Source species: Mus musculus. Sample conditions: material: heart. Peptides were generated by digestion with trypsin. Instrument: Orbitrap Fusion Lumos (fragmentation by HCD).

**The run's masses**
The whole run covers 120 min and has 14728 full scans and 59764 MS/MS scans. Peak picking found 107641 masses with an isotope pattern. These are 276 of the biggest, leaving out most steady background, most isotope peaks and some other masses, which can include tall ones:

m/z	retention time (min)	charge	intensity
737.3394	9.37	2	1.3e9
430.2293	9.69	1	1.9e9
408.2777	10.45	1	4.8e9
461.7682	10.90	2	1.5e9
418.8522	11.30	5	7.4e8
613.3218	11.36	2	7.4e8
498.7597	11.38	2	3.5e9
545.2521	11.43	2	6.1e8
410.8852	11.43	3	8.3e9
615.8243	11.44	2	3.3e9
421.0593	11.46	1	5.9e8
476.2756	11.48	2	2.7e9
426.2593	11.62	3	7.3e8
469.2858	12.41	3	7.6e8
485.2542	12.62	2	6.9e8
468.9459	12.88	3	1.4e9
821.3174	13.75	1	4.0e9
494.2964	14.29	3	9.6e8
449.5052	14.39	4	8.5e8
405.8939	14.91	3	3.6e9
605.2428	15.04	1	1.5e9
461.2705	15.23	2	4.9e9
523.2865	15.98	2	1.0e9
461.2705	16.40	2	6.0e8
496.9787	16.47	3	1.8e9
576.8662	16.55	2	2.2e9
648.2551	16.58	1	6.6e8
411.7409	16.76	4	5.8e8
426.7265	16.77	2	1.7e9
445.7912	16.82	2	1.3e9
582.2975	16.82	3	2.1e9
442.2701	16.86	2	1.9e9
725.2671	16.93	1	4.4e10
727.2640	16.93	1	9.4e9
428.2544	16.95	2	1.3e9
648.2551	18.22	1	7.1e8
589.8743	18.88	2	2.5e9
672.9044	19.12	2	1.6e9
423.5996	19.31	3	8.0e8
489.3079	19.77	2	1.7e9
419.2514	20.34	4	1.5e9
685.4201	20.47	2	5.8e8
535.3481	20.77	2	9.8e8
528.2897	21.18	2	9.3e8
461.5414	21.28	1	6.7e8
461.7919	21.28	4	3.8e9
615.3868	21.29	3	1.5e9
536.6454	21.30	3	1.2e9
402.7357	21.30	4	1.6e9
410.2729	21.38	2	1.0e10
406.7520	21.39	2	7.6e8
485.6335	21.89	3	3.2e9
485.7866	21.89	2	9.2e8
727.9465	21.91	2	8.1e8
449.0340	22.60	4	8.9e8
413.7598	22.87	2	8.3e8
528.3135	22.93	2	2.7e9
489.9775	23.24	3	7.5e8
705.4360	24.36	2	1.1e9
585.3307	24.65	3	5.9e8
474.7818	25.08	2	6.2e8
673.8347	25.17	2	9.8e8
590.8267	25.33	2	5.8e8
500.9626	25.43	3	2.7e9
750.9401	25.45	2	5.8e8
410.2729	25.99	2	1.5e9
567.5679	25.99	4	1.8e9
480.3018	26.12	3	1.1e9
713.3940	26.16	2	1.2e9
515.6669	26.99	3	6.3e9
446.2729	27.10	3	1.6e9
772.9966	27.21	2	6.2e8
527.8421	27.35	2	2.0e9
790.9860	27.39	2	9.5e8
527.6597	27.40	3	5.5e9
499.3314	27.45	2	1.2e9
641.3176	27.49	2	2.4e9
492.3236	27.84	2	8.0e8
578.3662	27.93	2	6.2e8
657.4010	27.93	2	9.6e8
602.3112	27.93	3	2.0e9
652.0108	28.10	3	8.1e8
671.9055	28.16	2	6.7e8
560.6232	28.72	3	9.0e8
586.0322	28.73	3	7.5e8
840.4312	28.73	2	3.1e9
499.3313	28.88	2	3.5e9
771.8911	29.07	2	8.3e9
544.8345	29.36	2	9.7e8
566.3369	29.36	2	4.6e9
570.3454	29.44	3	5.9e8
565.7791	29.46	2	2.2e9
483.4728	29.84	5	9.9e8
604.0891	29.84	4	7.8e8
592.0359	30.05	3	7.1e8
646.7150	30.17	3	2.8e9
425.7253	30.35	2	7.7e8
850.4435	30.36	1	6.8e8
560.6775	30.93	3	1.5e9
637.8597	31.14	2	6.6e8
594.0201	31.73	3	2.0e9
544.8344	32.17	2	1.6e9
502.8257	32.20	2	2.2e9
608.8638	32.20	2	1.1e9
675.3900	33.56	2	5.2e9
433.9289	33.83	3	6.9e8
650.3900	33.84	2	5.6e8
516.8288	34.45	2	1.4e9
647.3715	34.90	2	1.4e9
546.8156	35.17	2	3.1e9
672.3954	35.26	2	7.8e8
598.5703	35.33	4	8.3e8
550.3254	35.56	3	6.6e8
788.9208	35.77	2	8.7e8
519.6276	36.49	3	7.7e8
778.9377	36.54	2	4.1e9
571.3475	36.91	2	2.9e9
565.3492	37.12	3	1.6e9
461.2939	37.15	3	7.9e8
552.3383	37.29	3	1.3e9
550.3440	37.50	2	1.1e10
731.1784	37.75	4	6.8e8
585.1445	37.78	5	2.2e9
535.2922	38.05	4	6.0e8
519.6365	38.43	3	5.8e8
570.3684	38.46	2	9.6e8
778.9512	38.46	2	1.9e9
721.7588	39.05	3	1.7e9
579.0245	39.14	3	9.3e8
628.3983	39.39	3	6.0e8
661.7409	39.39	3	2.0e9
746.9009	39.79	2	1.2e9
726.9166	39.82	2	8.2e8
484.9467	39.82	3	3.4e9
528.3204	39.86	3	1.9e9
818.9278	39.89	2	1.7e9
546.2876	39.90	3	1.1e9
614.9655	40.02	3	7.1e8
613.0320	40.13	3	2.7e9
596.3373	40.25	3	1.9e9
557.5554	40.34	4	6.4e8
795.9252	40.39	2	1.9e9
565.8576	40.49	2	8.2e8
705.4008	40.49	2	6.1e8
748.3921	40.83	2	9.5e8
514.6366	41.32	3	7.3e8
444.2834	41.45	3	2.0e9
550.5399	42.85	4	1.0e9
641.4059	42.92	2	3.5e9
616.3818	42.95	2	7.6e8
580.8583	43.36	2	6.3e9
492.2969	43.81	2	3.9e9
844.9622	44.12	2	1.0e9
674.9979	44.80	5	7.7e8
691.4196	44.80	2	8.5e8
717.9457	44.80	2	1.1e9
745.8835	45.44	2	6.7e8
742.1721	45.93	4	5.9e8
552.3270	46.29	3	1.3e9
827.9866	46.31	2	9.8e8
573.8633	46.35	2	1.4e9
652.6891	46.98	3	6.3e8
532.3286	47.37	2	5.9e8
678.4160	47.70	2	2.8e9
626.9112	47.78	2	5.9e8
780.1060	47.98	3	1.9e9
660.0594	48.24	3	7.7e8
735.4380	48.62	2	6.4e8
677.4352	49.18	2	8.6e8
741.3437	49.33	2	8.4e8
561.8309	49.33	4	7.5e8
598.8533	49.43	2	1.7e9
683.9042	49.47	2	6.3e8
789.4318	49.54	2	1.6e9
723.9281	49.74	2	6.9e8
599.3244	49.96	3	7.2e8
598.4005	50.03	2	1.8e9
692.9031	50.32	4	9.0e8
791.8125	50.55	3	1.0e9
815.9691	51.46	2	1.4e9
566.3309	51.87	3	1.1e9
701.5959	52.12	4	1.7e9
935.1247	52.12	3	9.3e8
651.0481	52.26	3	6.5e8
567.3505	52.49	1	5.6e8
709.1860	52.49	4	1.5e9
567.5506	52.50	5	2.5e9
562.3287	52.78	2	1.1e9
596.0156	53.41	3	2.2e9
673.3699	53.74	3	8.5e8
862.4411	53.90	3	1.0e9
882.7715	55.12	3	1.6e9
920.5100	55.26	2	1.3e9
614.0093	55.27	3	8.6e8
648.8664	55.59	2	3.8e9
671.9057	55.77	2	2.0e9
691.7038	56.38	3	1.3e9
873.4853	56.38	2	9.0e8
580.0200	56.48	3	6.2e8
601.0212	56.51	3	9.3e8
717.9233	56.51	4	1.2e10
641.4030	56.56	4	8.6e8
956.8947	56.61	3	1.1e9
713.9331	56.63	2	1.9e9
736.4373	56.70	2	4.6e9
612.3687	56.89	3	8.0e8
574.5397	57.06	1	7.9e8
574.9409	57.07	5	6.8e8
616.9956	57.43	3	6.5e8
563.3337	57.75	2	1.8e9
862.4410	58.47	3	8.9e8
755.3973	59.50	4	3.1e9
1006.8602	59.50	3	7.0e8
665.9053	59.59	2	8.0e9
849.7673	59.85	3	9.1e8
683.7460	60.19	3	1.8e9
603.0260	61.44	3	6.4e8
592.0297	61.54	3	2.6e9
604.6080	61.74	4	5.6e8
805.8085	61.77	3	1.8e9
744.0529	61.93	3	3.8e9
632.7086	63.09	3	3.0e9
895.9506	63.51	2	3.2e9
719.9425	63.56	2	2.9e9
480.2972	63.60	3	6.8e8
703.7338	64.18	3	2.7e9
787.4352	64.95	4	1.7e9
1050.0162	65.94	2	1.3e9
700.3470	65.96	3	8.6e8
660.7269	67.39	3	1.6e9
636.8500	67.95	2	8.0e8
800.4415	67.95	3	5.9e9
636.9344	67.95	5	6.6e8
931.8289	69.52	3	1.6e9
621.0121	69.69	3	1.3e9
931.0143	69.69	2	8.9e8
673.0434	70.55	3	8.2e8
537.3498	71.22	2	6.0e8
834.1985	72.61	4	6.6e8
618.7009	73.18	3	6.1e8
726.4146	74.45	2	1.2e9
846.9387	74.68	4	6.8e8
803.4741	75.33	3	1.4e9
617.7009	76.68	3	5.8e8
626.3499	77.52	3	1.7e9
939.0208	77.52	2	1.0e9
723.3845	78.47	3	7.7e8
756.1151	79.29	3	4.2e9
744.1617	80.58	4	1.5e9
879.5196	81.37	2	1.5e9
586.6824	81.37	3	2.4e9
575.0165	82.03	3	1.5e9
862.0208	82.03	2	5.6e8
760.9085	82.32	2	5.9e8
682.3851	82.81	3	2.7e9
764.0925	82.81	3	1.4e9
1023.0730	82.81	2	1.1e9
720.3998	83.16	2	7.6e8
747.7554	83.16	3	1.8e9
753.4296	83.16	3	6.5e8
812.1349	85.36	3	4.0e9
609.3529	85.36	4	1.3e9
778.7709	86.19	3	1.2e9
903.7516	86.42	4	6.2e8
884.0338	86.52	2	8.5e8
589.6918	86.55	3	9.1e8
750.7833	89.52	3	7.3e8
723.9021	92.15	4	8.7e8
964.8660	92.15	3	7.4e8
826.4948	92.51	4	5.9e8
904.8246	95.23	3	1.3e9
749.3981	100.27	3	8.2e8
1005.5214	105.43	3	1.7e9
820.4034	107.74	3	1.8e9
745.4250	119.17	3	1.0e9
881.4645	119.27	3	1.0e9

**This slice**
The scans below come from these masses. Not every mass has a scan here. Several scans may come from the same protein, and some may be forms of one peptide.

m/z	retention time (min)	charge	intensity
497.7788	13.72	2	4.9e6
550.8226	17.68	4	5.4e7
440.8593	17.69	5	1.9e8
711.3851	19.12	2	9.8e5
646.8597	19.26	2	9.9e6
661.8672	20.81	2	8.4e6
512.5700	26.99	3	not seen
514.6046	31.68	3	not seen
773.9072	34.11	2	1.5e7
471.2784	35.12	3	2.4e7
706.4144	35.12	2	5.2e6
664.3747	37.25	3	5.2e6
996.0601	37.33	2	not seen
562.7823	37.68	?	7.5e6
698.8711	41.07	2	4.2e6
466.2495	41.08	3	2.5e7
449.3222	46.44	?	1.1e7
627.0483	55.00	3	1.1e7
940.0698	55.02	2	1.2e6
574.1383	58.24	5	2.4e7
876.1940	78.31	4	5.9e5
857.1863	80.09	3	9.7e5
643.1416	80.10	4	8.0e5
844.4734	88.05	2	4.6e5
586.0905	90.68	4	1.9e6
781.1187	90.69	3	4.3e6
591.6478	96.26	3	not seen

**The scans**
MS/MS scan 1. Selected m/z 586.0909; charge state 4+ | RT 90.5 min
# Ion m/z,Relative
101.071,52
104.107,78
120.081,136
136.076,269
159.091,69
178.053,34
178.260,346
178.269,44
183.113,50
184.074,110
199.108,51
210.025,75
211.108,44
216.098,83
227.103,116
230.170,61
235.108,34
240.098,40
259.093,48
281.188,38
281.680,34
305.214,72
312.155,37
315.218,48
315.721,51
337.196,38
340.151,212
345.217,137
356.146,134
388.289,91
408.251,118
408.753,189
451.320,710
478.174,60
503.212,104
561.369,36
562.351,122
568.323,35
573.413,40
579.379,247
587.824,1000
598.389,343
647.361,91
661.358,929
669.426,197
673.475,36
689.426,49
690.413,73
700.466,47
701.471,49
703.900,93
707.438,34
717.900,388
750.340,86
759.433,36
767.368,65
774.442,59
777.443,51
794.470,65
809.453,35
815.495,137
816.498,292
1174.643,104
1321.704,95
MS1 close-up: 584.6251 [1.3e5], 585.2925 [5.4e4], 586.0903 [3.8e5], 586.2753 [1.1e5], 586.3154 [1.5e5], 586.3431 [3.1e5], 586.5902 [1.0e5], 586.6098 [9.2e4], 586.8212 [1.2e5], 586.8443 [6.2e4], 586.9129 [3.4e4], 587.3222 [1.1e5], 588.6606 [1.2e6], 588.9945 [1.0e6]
Ranking: {"[+304.2071]-RLDQELDFILSQQK[+304.2071]": 0.99}
Protein: Nuclear pore glycoprotein p62 (Nup62, Q63850)
What each peak is: 451.320 y1, 579.379 y2, 707.438 y3, 794.470 y4, 689.426 b3, 345.217 b3(2+), 1174.643 b7, 587.824 b7(2+), 1321.704 b8, 661.358 b8(2+), 717.900 b9(2+), 774.442 b10(2+), 561.369 y2-H2O, 562.351 y2-NH3, 281.680 y2-NH3(2+), 690.413 y3-NH3, 777.443 y4-NH3, 809.453 b11-NH3(2+), 216.098 internal-SQ, 101.071 immonium Q, 120.081 immonium F, 305.214 cleaved tag

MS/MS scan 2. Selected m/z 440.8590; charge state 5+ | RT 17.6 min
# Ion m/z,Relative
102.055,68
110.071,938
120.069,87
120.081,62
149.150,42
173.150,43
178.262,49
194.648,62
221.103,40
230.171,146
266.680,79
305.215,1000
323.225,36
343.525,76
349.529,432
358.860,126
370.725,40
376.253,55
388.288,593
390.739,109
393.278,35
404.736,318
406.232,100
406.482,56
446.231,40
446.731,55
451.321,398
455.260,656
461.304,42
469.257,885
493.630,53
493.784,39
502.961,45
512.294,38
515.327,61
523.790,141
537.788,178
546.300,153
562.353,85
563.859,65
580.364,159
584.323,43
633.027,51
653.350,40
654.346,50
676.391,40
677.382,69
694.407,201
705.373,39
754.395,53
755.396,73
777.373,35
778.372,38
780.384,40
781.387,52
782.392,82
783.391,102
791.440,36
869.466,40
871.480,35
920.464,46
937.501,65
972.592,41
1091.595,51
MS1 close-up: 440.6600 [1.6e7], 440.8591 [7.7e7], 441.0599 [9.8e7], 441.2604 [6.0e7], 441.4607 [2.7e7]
Ranking: {"[+304.2071]-ARFEEHK[+304.2071]NEK[+304.2071]": 0.99}
Protein: NADH dehydrogenase [ubiquinone] 1 beta subcomplex subunit 9 (Ndufb9, Q9CQJ8)
What each peak is: 451.321 y1, 580.364 y2, 694.407 y3, 563.859 y4(2+), 376.253 b1, 266.680 b2(2+), 404.736 b4(2+), 937.501 b5, 469.257 b5(2+), 537.788 b6(2+), 358.860 b6(3+), 502.961 b7(3+), 562.353 y2-H2O, 676.391 y3-H2O, 677.382 y3-NH3, 515.327 b2-NH3, 791.440 b4-NH3, 102.055 immonium E, 110.071 immonium H, 120.081 immonium F, 305.215 cleaved tag

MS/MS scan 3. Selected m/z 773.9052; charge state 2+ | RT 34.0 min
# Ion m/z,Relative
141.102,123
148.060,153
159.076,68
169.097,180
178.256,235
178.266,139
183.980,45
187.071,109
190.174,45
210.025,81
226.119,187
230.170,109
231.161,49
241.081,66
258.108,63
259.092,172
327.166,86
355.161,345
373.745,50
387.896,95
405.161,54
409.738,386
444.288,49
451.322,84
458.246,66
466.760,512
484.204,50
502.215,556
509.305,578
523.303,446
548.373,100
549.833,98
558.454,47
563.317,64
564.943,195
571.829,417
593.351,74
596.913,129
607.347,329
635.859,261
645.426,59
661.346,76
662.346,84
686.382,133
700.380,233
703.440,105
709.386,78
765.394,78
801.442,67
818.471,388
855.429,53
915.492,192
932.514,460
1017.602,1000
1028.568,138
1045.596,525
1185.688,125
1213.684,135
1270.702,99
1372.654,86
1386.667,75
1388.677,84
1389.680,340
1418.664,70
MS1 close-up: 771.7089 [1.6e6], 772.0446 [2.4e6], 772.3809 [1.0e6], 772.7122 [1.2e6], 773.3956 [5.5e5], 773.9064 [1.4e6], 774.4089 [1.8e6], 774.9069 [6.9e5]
Ranking: {"[+304.2071]-RIEDNLPAGEE": 0.99}
Protein: Trafficking protein particle complex subunit 3 (Trappc3, O55013)
What each peak is: 148.060 y1, 405.161 y4, 502.215 y5, 703.440 b3, 818.471 b4, 932.514 b5, 466.760 b5(2+), 1045.596 b6, 523.303 b6(2+), 571.829 b7(2+), 1213.684 b8, 607.347 b8(2+), 1270.702 b9, 635.859 b9(2+), 700.380 b10(2+), 259.092 y2-H2O, 484.204 y5-H2O, 801.442 b4-NH3, 915.492 b5-NH3, 458.246 b5-NH3(2+), 1028.568 b6-NH3, 563.317 b7-NH3(2+), 1017.602 a6, 1185.688 a8, 765.394 prec-NH3(2+), 141.102 internal-PA-CO, 159.076 internal-GE-CO, 169.097 internal-PA, 187.071 internal-GE, 226.119 internal-PAG, 258.108 internal-AGE, 355.161 internal-PAGE

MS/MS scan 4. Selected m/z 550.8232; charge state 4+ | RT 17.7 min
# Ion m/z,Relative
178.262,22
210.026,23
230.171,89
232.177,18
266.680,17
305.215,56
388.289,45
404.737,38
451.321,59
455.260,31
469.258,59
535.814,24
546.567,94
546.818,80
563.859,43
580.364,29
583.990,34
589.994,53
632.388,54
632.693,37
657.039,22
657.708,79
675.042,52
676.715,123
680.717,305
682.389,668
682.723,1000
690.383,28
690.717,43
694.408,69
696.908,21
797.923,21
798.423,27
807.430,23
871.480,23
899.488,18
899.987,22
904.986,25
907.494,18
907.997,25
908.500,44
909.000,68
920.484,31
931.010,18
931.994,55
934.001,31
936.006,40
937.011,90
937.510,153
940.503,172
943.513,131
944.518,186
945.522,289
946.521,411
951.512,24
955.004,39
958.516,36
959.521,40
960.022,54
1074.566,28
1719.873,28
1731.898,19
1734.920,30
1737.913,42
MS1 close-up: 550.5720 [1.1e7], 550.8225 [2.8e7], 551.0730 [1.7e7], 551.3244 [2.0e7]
The same neutral mass as scan 2, at another charge and at about the same time. The peaks in common include scan 2's b2(2+), b4(2+), b5, b5(2+), y1, y2, y3 and y4(2+).
Ranking: {"[+304.2071]-ARFEEHK[+304.2071]NEK[+304.2071]": 0.90}
Protein: NADH dehydrogenase [ubiquinone] 1 beta subcomplex subunit 9 (Ndufb9, Q9CQJ8)
What each peak is: 451.321 y1, 580.364 y2, 694.408 y3, 563.859 y4(2+), 632.388 y5(2+), 696.908 y6(2+), 266.680 b2(2+), 404.737 b4(2+), 937.510 b5, 469.258 b5(2+), 1074.566 b6, 583.990 b9(3+), 920.484 b5-NH3, 546.567 prec-NH3(4+), 305.215 cleaved tag, 546.818 prec-NH3(4+) isotope

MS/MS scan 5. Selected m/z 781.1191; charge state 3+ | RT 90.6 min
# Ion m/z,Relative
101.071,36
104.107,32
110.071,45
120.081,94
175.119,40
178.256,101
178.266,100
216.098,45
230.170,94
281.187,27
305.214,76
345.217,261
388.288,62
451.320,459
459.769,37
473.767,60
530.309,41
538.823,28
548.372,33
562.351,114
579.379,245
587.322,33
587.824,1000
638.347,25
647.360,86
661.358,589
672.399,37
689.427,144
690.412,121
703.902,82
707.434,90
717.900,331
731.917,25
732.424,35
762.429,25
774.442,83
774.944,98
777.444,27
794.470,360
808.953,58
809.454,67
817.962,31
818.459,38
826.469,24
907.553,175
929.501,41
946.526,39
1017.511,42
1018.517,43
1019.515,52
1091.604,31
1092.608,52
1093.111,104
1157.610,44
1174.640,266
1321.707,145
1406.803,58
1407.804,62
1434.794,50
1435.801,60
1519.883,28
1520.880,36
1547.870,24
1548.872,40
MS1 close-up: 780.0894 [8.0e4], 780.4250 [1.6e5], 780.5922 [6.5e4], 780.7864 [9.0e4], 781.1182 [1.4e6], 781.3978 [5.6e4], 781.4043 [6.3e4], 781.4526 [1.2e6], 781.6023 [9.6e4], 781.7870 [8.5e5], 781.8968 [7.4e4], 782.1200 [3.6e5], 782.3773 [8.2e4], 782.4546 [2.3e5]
Same neutral mass as scan 1, in a different charge state and at about the same time. The peaks in common include that scan's b8, b8(2+), b9(2+), b10(2+), y1, y2, y3 and y4.
Ranking: {"[+304.2071]-RLDQELDFILSQQK[+304.2071]": 0.99}
Protein: Nuclear pore glycoprotein p62 (Nup62, Q63850)
What each peak is: 451.320 y1, 579.379 y2, 707.434 y3, 794.470 y4, 907.553 y5, 689.427 b3, 345.217 b3(2+), 946.526 b5, 473.767 b5(2+), 530.309 b6(2+), 1174.640 b7, 587.824 b7(2+), 1321.707 b8, 661.358 b8(2+), 1434.794 b9, 717.900 b9(2+), 1547.870 b10, 774.442 b10(2+), 817.962 b11(2+), 562.351 y2-NH3, 690.412 y3-NH3, 777.444 y4-NH3, 672.399 b3-NH3, 929.501 b5-NH3, 1157.610 b7-NH3, 808.953 b11-H2O(2+), 1406.803 a9, 1519.883 a10, 216.098 internal-SQ, 101.071 immonium Q, 120.081 immonium F, 305.214 cleaved tag, 774.944 b10(2+) isotope, 809.454 b11-H2O(2+) isotope, 818.459 b11(2+) isotope, 1407.804 a9 isotope, 1435.801 b9 isotope, 1520.880 a10 isotope, 1548.872 b10 isotope

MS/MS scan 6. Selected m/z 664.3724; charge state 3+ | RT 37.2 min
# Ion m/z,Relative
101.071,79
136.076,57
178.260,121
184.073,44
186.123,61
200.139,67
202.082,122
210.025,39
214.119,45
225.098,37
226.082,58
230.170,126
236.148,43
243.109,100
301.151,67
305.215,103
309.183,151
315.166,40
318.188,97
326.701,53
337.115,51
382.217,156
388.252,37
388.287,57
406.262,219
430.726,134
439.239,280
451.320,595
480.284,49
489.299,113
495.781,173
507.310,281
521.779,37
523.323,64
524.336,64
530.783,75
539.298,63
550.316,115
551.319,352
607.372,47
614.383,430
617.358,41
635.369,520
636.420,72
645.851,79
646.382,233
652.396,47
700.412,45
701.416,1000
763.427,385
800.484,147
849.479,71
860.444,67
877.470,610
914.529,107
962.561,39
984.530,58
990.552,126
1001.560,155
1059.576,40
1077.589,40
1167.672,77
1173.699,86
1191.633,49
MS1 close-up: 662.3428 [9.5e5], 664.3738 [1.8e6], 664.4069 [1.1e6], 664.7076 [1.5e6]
Ranking: {"[+304.2071]-TTQQNISNVSYK[+304.2071]": 0.99}
Protein: Nebulette (Nebl, B7ZCI2)
What each peak is: 451.320 y1, 614.383 y2, 701.416 y3, 800.484 y4, 914.529 y5, 1001.560 y6, 406.262 b1, 507.310 b2, 635.369 b3, 763.427 b4, 877.470 b5, 990.552 b6, 1077.589 b7, 1191.633 b8, 984.530 y6-NH3, 489.299 b2-H2O, 617.358 b3-H2O, 860.444 b5-NH3, 1059.576 b7-H2O, 607.372 a3, 849.479 a5, 962.561 a6, 184.073 internal-SN-H2O, 186.123 internal-NV-CO, 202.082 internal-SN, 214.119 internal-NV, 243.109 internal-QN, 301.151 internal-SNV, 315.166 internal-NIS, 101.071 immonium Q, 136.076 immonium Y, 305.215 cleaved tag

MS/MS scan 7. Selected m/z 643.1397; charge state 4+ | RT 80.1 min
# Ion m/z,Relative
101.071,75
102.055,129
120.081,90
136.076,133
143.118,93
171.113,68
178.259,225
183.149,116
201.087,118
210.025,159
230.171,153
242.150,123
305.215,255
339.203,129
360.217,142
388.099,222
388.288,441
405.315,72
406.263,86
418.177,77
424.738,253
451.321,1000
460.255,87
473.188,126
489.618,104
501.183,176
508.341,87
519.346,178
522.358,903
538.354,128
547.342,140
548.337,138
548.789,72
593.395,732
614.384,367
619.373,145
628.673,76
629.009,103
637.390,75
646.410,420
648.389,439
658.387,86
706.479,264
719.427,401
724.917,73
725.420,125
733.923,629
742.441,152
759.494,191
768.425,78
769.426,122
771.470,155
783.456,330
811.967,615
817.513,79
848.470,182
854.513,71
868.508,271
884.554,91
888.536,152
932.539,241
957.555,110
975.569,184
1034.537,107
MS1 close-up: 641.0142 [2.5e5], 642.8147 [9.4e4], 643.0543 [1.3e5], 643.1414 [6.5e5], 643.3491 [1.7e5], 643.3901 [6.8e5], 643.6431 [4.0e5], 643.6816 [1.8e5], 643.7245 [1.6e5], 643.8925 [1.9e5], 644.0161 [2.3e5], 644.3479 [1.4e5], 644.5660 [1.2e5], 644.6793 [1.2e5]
Ranking: {"[+304.2071]-TLEAEADK[+304.2071]VGLQLAAK[+304.2071]": 0.99}
Protein: Metalloendopeptidase OMA1, mitochondrial (Oma1, Q9D8H7)
What each peak is: 451.321 y1, 522.358 y2, 593.395 y3, 706.479 y4, 406.263 b1, 519.346 b2, 648.389 b3, 719.427 b4, 848.470 b5, 1034.537 b7, 733.923 b8(2+), 783.456 b9(2+), 811.967 b10(2+), 868.508 b11(2+), 932.539 b12(2+), 817.513 y5-NH3, 724.917 b8-H2O(2+), 143.118 internal-GL-CO, 171.113 internal-GL, 201.087 internal-EA, 242.150 internal-LQ, 548.337 internal-DK[+304.2071], 619.373 internal-ADK[+304.2071], 101.071 immonium Q, 102.055 immonium E, 305.215 cleaved tag, 725.420 b8-H2O(2+) isotope

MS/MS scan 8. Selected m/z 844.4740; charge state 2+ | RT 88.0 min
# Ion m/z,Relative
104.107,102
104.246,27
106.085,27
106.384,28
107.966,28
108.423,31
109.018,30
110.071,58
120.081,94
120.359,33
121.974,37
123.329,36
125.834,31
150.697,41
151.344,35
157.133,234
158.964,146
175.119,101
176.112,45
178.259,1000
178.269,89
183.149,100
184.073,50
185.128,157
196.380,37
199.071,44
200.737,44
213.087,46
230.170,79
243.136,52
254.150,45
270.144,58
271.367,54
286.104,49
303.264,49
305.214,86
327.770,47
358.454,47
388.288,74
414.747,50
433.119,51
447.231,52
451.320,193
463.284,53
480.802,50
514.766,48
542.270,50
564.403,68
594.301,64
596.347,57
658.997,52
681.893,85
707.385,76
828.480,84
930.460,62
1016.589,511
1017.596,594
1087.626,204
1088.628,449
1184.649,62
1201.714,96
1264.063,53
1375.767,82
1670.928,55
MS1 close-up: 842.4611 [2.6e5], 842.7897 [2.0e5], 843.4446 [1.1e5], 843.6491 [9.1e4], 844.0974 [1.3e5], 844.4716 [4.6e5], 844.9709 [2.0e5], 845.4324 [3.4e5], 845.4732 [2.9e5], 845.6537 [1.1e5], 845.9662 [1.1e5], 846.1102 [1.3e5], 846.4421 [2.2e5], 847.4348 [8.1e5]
Ranking: no peptide assigned

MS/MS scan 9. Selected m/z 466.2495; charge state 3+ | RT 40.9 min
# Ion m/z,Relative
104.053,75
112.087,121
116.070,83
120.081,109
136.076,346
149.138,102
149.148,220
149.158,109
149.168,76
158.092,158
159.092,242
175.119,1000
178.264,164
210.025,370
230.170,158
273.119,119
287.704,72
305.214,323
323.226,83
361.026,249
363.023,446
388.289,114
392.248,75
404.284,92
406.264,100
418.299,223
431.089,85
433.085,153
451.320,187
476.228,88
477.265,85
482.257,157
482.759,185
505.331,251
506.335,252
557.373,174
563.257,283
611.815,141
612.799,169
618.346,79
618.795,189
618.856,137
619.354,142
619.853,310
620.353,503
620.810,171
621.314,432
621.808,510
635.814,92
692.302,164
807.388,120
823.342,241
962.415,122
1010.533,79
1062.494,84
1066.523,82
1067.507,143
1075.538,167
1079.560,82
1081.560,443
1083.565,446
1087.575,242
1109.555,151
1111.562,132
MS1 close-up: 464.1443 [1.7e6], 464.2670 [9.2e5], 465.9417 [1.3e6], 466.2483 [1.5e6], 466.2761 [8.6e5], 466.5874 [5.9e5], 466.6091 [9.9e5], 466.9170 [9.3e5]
Ranking: {"[+304.2071]-LRMESWDR": 0.99}
Protein: NADH dehydrogenase [ubiquinone] 1 beta subcomplex subunit 9 (Ndufb9, Q9CQJ8)
What each peak is: 175.119 y1, 476.228 y3, 563.257 y4, 692.302 y5, 823.342 y6, 418.299 b1, 287.704 b2(2+), 611.815 b7(2+), 158.092 y1-NH3, 273.119 y2-NH3, 962.415 y7-NH3, 557.373 b2-NH3, 104.053 immonium M, 112.087 immonium R-NH3, 159.092 immonium W, 305.214 cleaved tag

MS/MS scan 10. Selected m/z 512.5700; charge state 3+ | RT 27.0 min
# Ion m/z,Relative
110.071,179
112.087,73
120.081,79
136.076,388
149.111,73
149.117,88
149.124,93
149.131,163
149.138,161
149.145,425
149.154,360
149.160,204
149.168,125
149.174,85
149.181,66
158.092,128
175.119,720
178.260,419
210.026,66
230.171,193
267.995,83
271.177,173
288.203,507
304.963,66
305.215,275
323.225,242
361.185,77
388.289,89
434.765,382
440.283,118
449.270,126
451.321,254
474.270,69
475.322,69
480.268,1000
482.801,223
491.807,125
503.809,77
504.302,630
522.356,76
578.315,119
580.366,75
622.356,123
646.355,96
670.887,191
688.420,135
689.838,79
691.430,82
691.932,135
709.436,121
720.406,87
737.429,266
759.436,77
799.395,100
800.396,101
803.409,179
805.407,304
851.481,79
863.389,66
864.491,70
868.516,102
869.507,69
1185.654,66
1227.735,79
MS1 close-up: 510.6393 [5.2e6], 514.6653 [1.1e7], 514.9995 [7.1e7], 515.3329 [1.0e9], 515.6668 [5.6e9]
Ranking: none found

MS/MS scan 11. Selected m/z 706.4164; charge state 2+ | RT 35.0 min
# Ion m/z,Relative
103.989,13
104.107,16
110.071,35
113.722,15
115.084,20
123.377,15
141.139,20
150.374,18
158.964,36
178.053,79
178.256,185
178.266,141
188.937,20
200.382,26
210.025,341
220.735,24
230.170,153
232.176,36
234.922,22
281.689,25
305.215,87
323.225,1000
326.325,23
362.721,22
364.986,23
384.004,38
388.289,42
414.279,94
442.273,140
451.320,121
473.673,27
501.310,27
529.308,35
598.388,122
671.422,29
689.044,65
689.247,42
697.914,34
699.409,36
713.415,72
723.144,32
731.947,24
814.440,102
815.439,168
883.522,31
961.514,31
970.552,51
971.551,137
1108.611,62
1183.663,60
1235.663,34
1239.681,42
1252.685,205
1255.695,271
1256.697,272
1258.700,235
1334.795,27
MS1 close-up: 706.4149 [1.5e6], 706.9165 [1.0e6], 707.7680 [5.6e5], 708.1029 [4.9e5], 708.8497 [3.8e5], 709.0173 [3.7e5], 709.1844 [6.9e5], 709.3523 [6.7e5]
Ranking: {"[+304.2071]-HSGIDFK[+304.2071]": 0.99}
Protein: Scaffold protein ILK (Ilk, O55222)
What each peak is: 451.320 y1, 598.388 y2, 713.415 y3, 883.522 y5, 970.552 y6, 442.273 b1, 529.308 b2, 699.409 b4, 814.440 b5, 961.514 b6, 414.279 a1, 501.310 a2, 110.071 immonium H, 305.215 cleaved tag

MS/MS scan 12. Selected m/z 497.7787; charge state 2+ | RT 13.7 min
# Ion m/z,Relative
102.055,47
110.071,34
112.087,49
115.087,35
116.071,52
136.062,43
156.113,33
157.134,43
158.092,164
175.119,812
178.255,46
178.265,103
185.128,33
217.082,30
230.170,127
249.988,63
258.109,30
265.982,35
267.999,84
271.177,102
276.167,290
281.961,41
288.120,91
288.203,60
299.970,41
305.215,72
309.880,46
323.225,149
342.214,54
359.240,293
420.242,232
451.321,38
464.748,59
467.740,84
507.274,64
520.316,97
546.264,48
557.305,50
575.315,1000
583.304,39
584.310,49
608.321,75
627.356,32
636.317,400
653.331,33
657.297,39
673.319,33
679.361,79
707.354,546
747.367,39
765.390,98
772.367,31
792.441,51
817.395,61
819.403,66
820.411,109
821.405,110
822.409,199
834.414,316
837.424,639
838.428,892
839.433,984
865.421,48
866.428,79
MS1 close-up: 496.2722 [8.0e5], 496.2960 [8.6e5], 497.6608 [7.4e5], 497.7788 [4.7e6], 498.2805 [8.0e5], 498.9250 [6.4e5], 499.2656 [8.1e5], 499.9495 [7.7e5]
Ranking: no reliable match

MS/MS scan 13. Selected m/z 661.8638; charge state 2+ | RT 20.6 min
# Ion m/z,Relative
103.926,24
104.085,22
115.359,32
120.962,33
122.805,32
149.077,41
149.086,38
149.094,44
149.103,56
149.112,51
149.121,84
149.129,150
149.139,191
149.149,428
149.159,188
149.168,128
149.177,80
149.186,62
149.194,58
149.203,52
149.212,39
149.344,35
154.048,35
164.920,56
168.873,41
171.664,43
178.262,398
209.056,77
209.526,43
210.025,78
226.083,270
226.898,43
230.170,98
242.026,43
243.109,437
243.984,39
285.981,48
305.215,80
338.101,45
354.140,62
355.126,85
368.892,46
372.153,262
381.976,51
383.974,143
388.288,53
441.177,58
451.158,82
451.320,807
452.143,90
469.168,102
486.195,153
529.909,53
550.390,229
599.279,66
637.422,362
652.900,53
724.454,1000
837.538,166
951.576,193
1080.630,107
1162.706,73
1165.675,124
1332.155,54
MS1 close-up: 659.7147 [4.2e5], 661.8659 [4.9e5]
Ranking: {"NQENISSVK[+304.2071]": 0.99}
Protein: Nebulette (Nebl, B7ZCI2)
What each peak is: 451.320 y1, 550.390 y2, 637.422 y3, 724.454 y4, 837.538 y5, 951.576 y6, 1080.630 y7, 243.109 b2, 372.153 b3, 486.195 b4, 599.279 b5, 226.083 b2-NH3, 354.140 b3-H2O, 355.126 b3-NH3, 469.168 b4-NH3, 305.215 cleaved tag

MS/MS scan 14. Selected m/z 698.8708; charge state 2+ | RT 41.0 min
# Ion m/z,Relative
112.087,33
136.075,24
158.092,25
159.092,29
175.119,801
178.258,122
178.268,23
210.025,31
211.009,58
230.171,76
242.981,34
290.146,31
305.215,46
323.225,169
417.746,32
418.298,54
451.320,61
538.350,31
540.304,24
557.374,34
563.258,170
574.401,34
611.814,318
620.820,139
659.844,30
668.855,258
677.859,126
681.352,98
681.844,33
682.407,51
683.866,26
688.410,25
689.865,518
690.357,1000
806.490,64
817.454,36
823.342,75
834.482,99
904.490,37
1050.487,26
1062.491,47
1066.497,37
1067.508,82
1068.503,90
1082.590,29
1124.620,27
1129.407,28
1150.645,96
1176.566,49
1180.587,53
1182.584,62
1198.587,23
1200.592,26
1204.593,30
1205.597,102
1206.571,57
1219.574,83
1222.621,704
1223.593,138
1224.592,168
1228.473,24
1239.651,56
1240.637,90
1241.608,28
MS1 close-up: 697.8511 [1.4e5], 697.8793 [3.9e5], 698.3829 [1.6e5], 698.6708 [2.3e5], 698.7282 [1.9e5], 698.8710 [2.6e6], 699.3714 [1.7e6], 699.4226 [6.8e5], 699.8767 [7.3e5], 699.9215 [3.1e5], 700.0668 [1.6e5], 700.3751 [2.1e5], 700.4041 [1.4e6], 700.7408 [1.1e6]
The same neutral mass as scan 9, in a different charge state and at about the same time. Recurring here: that scan's b1, b7(2+), y1, y4 and y6.
Ranking: {"[+304.2071]-LRMESWDR": 0.99}
Protein: NADH dehydrogenase [ubiquinone] 1 beta subcomplex subunit 9 (Ndufb9, Q9CQJ8)
What each peak is: 175.119 y1, 290.146 y2, 563.258 y4, 823.342 y6, 418.298 b1, 574.401 b2, 834.482 b4, 417.746 b4(2+), 1222.621 b7, 611.814 b7(2+), 158.092 y1-NH3, 557.374 b2-NH3, 688.410 b3-NH3, 817.454 b4-NH3, 904.490 b5-NH3, 1205.597 b7-NH3, 806.490 a4, 689.865 prec-H2O(2+), 690.357 prec-NH3(2+), 112.087 immonium R-NH3, 159.092 immonium W, 305.215 cleaved tag

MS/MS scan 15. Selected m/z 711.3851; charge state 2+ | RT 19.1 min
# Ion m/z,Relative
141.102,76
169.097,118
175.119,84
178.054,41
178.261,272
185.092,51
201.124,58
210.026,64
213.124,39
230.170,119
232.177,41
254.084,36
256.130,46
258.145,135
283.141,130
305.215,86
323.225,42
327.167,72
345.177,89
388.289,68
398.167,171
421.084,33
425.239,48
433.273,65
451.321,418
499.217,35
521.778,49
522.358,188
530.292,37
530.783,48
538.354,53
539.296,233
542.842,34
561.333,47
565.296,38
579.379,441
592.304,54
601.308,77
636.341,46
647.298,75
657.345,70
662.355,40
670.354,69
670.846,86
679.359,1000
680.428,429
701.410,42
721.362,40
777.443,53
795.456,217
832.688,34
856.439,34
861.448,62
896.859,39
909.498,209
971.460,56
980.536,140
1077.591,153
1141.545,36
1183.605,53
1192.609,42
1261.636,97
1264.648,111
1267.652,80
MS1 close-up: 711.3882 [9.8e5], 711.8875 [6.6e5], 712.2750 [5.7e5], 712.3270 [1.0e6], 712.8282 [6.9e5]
Ranking: {"SGLSPANDTGAK[+304.2071]": 0.99}
Protein: Glycylpeptide N-tetradecanoyltransferase 1 (Nmt1, O70310)
What each peak is: 451.321 y1, 522.358 y2, 579.379 y3, 680.428 y4, 795.456 y5, 909.498 y6, 980.536 y7, 1077.591 y8, 539.296 y8(2+), 258.145 b3, 345.177 b4, 777.443 y5-H2O, 530.292 y8-H2O(2+), 530.783 y8-NH3(2+), 327.167 b4-H2O, 141.102 internal-PA-CO, 169.097 internal-PA, 185.092 internal-SP, 201.124 internal-LS, 256.130 internal-SPA, 283.141 internal-PAN, 398.167 internal-PAND, 499.217 internal-PANDT, 305.215 cleaved tag

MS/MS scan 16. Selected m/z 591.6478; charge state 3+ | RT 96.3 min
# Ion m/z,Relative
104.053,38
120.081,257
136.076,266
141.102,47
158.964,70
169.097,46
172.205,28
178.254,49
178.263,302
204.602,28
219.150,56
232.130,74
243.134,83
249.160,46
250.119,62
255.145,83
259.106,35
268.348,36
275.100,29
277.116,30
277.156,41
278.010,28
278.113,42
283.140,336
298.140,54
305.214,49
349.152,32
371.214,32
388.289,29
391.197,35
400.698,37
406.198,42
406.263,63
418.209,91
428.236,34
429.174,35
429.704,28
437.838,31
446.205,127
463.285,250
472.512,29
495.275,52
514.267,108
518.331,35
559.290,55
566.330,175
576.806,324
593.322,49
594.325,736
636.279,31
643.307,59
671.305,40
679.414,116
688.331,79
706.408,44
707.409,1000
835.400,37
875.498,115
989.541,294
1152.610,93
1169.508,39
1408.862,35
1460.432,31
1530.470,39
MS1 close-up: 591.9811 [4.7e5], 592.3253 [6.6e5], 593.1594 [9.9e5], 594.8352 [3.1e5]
Ranking: {"[+304.2071]-TGMLPANYIEFVN": 0.99}
Protein: Nebulette (Nebl, B7ZCI2)
What each peak is: 232.130 y2, 406.263 b1, 463.285 b2, 594.325 b3, 707.409 b4, 875.498 b6, 989.541 b7, 1152.610 b8, 566.330 a3, 679.414 a4, 141.102 internal-PA-CO, 169.097 internal-PA, 243.134 internal-IE, 249.160 internal-YI-CO, 250.119 internal-NY-CO, 259.106 internal-EF-H2O, 277.116 internal-EF, 277.156 internal-YI, 278.113 internal-NY, 283.140 internal-PAN, 349.152 internal-ANY, 391.197 internal-NYI, 406.198 internal-YIE, 446.205 internal-PANY, 559.290 internal-PANYI, 688.331 internal-PANYIE, 104.053 immonium M, 120.081 immonium F, 136.076 immonium Y, 305.214 cleaved tag

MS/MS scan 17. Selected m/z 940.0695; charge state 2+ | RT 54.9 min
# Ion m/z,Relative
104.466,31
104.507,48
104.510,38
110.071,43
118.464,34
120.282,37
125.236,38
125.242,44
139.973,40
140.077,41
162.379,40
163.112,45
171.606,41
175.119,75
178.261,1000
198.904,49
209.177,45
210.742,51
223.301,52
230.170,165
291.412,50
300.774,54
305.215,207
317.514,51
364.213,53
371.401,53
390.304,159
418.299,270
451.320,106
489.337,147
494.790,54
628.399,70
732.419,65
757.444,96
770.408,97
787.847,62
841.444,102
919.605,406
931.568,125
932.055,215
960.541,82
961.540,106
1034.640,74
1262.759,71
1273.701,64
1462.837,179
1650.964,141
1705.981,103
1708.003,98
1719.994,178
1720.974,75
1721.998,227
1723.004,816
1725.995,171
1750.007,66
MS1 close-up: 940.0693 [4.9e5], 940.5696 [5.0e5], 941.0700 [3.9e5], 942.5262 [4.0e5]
Ranking: {"[+304.2071]-LAENIDAQLK[+304.2071]R": 0.99}
Protein: Nuclear pore glycoprotein p62 (Nup62, Q63850)
What each peak is: 175.119 y1, 919.605 y5, 1034.640 y6, 418.299 b1, 489.337 b2, 732.419 b4, 960.541 b6, 390.304 a1, 931.568 prec-NH3(2+), 305.215 cleaved tag

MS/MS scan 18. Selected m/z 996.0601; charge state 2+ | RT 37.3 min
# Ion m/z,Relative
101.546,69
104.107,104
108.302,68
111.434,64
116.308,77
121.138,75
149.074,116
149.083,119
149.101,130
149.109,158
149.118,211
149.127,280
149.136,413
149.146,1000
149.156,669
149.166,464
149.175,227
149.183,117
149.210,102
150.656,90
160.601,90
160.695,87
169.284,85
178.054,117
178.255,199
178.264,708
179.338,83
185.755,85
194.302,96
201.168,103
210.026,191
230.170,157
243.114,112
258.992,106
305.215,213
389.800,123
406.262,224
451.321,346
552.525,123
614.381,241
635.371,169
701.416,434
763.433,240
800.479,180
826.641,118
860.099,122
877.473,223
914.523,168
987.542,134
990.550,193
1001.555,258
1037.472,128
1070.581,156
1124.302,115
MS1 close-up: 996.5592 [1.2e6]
Same neutral mass as scan 6, in a different charge state and at about the same time. The peaks in common include that scan's b5, b6, y1, y2, y3, y4, y5 and y6.
Ranking: {"[+304.2071]-TTQQNISNVSYK[+304.2071]": 0.99}
Protein: Nebulette (Nebl, B7ZCI2)
What each peak is: 451.321 y1, 614.381 y2, 701.416 y3, 800.479 y4, 914.523 y5, 1001.555 y6, 406.262 b1, 635.371 b3, 763.433 b4, 877.473 b5, 990.550 b6, 987.542 prec-NH3(2+), 305.215 cleaved tag

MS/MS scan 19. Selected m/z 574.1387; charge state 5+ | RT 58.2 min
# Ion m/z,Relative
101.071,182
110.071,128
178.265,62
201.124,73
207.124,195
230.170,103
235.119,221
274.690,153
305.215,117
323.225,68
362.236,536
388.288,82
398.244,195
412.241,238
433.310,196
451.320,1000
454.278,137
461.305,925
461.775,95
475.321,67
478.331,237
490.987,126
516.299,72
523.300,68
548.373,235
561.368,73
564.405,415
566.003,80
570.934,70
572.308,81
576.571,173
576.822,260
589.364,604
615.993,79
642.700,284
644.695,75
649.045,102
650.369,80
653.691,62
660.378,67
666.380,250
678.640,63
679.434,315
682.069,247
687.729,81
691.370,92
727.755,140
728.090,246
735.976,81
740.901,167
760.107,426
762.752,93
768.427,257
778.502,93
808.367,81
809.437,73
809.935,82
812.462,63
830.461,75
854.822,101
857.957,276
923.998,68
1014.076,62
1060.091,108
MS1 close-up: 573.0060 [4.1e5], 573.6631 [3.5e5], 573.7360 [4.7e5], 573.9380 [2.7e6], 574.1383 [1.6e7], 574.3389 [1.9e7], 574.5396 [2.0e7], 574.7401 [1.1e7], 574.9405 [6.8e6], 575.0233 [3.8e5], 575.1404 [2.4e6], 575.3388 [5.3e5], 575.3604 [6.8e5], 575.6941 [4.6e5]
Ranking: {"[+304.2071]-GVQPHVVEMDRRPGIIVDLK[+304.2071]": 0.99}
Protein: Nebulette (Nebl, B7ZCI2)
What each peak is: 451.320 y1, 564.405 y2, 679.434 y3, 778.502 y4, 735.976 y10(2+), 490.987 y10(3+), 649.045 y14(3+), 682.069 y15(3+), 727.755 y16(3+), 760.107 y17(3+), 362.236 b1, 461.305 b2, 589.364 b3, 412.241 b5(2+), 461.775 b6(2+), 768.427 b18(3+), 433.310 a2, 561.368 a3, 207.124 internal-PH-CO, 235.119 internal-PH, 101.071 immonium Q, 110.071 immonium H, 305.215 cleaved tag, 728.090 y16(3+) isotope

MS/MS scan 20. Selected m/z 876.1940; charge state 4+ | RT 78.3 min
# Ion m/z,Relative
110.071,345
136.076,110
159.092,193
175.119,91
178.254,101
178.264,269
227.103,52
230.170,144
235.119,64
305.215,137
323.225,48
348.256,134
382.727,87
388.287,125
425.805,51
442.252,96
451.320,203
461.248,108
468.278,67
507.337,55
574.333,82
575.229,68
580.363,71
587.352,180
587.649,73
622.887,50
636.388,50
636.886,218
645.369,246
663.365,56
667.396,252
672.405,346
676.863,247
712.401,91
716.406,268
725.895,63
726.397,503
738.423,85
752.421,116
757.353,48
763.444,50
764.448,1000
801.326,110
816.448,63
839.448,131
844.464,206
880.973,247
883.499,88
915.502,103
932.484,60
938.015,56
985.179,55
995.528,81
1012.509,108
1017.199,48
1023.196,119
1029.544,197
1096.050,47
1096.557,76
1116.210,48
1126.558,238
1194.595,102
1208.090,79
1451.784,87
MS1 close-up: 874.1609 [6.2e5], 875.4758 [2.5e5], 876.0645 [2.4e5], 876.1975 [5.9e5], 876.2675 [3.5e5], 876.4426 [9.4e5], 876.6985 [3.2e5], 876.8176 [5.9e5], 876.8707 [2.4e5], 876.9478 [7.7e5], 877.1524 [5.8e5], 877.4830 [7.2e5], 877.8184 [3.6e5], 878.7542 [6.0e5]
Ranking: {"[+304.2071]-YEC[+57.0215]YK[+304.2071]VPEWC[+57.0215]LDYWHPSEK[+304.2071]": 0.99}
Protein: NADH dehydrogenase [ubiquinone] 1 beta subcomplex subunit 9 (Ndufb9, Q9CQJ8)
What each peak is: 451.320 y1, 580.363 y2, 667.396 y3, 764.448 y4, 382.727 y4(2+), 468.278 b1, 757.353 b3, 676.863 b5(2+), 1451.784 b6, 726.397 b6(2+), 839.448 b8(2+), 932.484 b9(2+), 1012.509 b10(2+), 1126.558 b12(2+), 1208.090 b13(2+), 883.499 y5-H2O, 442.252 y5-H2O(2+), 227.103 internal-PE, 235.119 internal-HP, 575.229 internal-WC[+57.0215]LD, 801.326 internal-PEWC[+57.0215]LD, 110.071 immonium H, 136.076 immonium Y, 159.092 immonium W, 305.215 cleaved tag

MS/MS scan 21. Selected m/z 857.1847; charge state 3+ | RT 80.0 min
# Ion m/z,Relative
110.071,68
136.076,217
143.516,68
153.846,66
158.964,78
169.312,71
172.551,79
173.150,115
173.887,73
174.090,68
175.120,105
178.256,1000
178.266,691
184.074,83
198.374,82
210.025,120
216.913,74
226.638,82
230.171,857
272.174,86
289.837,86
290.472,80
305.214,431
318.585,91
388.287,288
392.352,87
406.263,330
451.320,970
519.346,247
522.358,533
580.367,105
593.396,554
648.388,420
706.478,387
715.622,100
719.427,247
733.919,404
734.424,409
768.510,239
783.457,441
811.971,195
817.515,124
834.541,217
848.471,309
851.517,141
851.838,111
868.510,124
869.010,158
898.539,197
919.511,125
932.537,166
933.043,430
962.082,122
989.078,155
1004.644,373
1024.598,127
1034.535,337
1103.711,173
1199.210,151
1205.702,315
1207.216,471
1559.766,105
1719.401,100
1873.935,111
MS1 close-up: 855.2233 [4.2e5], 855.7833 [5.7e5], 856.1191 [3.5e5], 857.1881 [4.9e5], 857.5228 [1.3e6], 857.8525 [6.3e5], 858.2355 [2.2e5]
Same neutral mass as scan 7, in a different charge state and at about the same time. Shared peaks include scan 7's b9(2+), b10(2+), b11(2+), b12(2+), y1, y2, y3 and y4.
Ranking: {"[+304.2071]-TLEAEADK[+304.2071]VGLQLAAK[+304.2071]": 0.99}
Protein: Metalloendopeptidase OMA1, mitochondrial (Oma1, Q9D8H7)
What each peak is: 451.320 y1, 522.358 y2, 593.396 y3, 706.478 y4, 834.541 y5, 1004.644 y7, 1103.711 y8, 768.510 y9(2+), 406.263 b1, 519.346 b2, 648.388 b3, 719.427 b4, 848.471 b5, 919.511 b6, 1034.535 b7, 733.919 b8(2+), 783.457 b9(2+), 811.971 b10(2+), 868.510 b11(2+), 932.537 b12(2+), 989.078 b13(2+), 1024.598 b14(2+), 817.515 y5-NH3, 851.517 prec-NH3(3+), 305.214 cleaved tag, 734.424 b8(2+) isotope, 869.010 b11(2+) isotope

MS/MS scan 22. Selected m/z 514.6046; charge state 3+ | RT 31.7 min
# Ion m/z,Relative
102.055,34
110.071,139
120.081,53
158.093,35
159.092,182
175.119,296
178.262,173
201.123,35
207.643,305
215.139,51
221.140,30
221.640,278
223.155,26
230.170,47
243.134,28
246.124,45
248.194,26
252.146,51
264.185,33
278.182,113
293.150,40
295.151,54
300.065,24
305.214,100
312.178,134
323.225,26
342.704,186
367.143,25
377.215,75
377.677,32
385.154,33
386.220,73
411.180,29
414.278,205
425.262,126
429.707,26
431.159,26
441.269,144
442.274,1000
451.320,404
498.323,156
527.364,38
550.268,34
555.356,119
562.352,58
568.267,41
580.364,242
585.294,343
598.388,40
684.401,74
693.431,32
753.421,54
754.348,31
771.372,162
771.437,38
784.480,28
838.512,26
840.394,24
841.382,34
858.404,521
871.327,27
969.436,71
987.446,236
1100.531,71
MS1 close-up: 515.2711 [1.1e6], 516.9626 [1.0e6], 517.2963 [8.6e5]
Ranking: {"[+304.2071]-HLESWC[+57.0215]IHR": 0.99}
Protein: NADH dehydrogenase [ubiquinone] 1 beta subcomplex subunit 9 (Ndufb9, Q9CQJ8)
What each peak is: 175.119 y1, 312.178 y2, 425.262 y3, 585.294 y4, 293.150 y4(2+), 771.372 y5, 858.404 y6, 429.707 y6(2+), 987.446 y7, 1100.531 y8, 442.274 b1, 221.640 b1(2+), 555.356 b2, 278.182 b2(2+), 684.401 b3, 342.704 b3(2+), 771.437 b4, 386.220 b4(2+), 158.093 y1-NH3, 295.151 y2-NH3, 568.267 y4-NH3, 754.348 y5-NH3, 377.677 y5-NH3(2+), 840.394 y6-H2O, 841.382 y6-NH3, 969.436 y7-H2O, 753.421 b4-H2O, 377.215 b4-H2O(2+), 550.268 b6-H2O(2+), 414.278 a1, 527.364 a2, 215.139 internal-LE-CO, 243.134 internal-LE, 411.180 internal-C[+57.0215]IH, 102.055 immonium E, 110.071 immonium H, 159.092 immonium W, 305.214 cleaved tag

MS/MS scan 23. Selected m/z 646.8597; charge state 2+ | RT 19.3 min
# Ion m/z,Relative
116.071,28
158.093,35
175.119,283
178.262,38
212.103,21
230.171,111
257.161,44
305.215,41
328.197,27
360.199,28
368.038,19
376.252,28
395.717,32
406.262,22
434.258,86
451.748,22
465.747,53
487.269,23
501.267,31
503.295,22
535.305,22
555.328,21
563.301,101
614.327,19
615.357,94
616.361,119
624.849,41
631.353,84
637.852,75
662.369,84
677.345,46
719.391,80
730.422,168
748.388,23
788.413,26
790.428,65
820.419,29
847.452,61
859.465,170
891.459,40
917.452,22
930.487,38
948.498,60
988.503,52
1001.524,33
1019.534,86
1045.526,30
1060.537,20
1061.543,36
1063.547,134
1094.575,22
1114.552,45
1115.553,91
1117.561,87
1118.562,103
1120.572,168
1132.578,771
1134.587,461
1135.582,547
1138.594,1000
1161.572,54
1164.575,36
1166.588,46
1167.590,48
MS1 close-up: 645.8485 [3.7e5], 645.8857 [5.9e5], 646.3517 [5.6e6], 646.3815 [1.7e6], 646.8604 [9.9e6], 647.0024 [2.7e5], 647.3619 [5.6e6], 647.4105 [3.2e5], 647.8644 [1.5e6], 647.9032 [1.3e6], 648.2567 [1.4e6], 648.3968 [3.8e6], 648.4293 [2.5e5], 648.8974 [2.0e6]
Ranking: {"[+304.2071]-EEVGAGTAVR": 0.99}
Protein: Nebulette (Nebl, B7ZCI2)
What each peak is: 175.119 y1, 503.295 y5, 631.353 y7, 730.422 y8, 859.465 y9, 434.258 b1, 563.301 b2, 662.369 b3, 719.391 b4, 790.428 b5, 847.452 b6, 948.498 b7, 1019.534 b8, 158.093 y1-NH3, 257.161 y2-NH3, 328.197 y3-NH3, 614.327 y7-NH3, 930.487 b7-H2O, 1001.524 b8-H2O, 406.262 a1, 535.305 a2, 637.852 prec-H2O(2+), 305.215 cleaved tag

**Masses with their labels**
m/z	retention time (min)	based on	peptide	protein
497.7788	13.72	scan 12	no label	-
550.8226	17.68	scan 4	[+304.2071]-ARFEEHK[+304.2071]NEK[+304.2071]	Ndufb9
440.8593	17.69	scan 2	[+304.2071]-ARFEEHK[+304.2071]NEK[+304.2071]	Ndufb9
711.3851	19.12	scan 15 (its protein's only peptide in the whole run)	SGLSPANDTGAK[+304.2071]	Nmt1 (rests on one peptide)
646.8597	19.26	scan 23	[+304.2071]-EEVGAGTAVR	Nebl
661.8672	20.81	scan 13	NQENISSVK[+304.2071]	Nebl
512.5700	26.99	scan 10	no label	-
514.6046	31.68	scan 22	[+304.2071]-HLESWC[+57.0215]IHR	Ndufb9
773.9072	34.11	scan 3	[+304.2071]-RIEDNLPAGEE	Trappc3
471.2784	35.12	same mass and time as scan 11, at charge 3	[+304.2071]-HSGIDFK[+304.2071]	Ilk
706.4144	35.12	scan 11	[+304.2071]-HSGIDFK[+304.2071]	Ilk
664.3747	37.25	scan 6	[+304.2071]-TTQQNISNVSYK[+304.2071]	Nebl
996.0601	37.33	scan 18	[+304.2071]-TTQQNISNVSYK[+304.2071]	Nebl
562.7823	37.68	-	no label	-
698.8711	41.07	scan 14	[+304.2071]-LRMESWDR	Ndufb9
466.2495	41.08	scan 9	[+304.2071]-LRMESWDR	Ndufb9
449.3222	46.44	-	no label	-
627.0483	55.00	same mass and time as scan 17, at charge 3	[+304.2071]-LAENIDAQLK[+304.2071]R	Nup62
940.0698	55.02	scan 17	[+304.2071]-LAENIDAQLK[+304.2071]R	Nup62
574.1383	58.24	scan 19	[+304.2071]-GVQPHVVEMDRRPGIIVDLK[+304.2071]	Nebl
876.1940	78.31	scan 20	[+304.2071]-YEC[+57.0215]YK[+304.2071]VPEWC[+57.0215]LDYWHPSEK[+304.2071]	Ndufb9
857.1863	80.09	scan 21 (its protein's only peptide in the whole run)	[+304.2071]-TLEAEADK[+304.2071]VGLQLAAK[+304.2071]	Oma1 (rests on one peptide)
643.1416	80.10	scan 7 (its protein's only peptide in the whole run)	[+304.2071]-TLEAEADK[+304.2071]VGLQLAAK[+304.2071]	Oma1 (rests on one peptide)
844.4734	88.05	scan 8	no label	-
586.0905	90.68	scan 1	[+304.2071]-RLDQELDFILSQQK[+304.2071]	Nup62
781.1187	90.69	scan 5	[+304.2071]-RLDQELDFILSQQK[+304.2071]	Nup62
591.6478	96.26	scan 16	[+304.2071]-TGMLPANYIEFVN	Nebl

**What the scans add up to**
- Scans 1, 5 and 17: 2 peptides of Nuclear pore glycoprotein p62 (Nup62, Q63850). These scans cover residues 392-405 and 440-450 of its 526 residues.
- Scans 2, 4, 9, 14, 20 and 22: 4 peptides of NADH dehydrogenase [ubiquinone] 1 beta subcomplex subunit 9 (Ndufb9, Q9CQJ8). These scans cover residues 26-34, 46-55, 94-112 and 128-135 of its 179 residues.
- Scans 6, 13, 16, 18, 19 and 23: 5 peptides of Nebulette (Nebl, B7ZCI2). These scans cover residues 585-606, 741-749, 823-842 and 1002-1014 of its 1014 residues.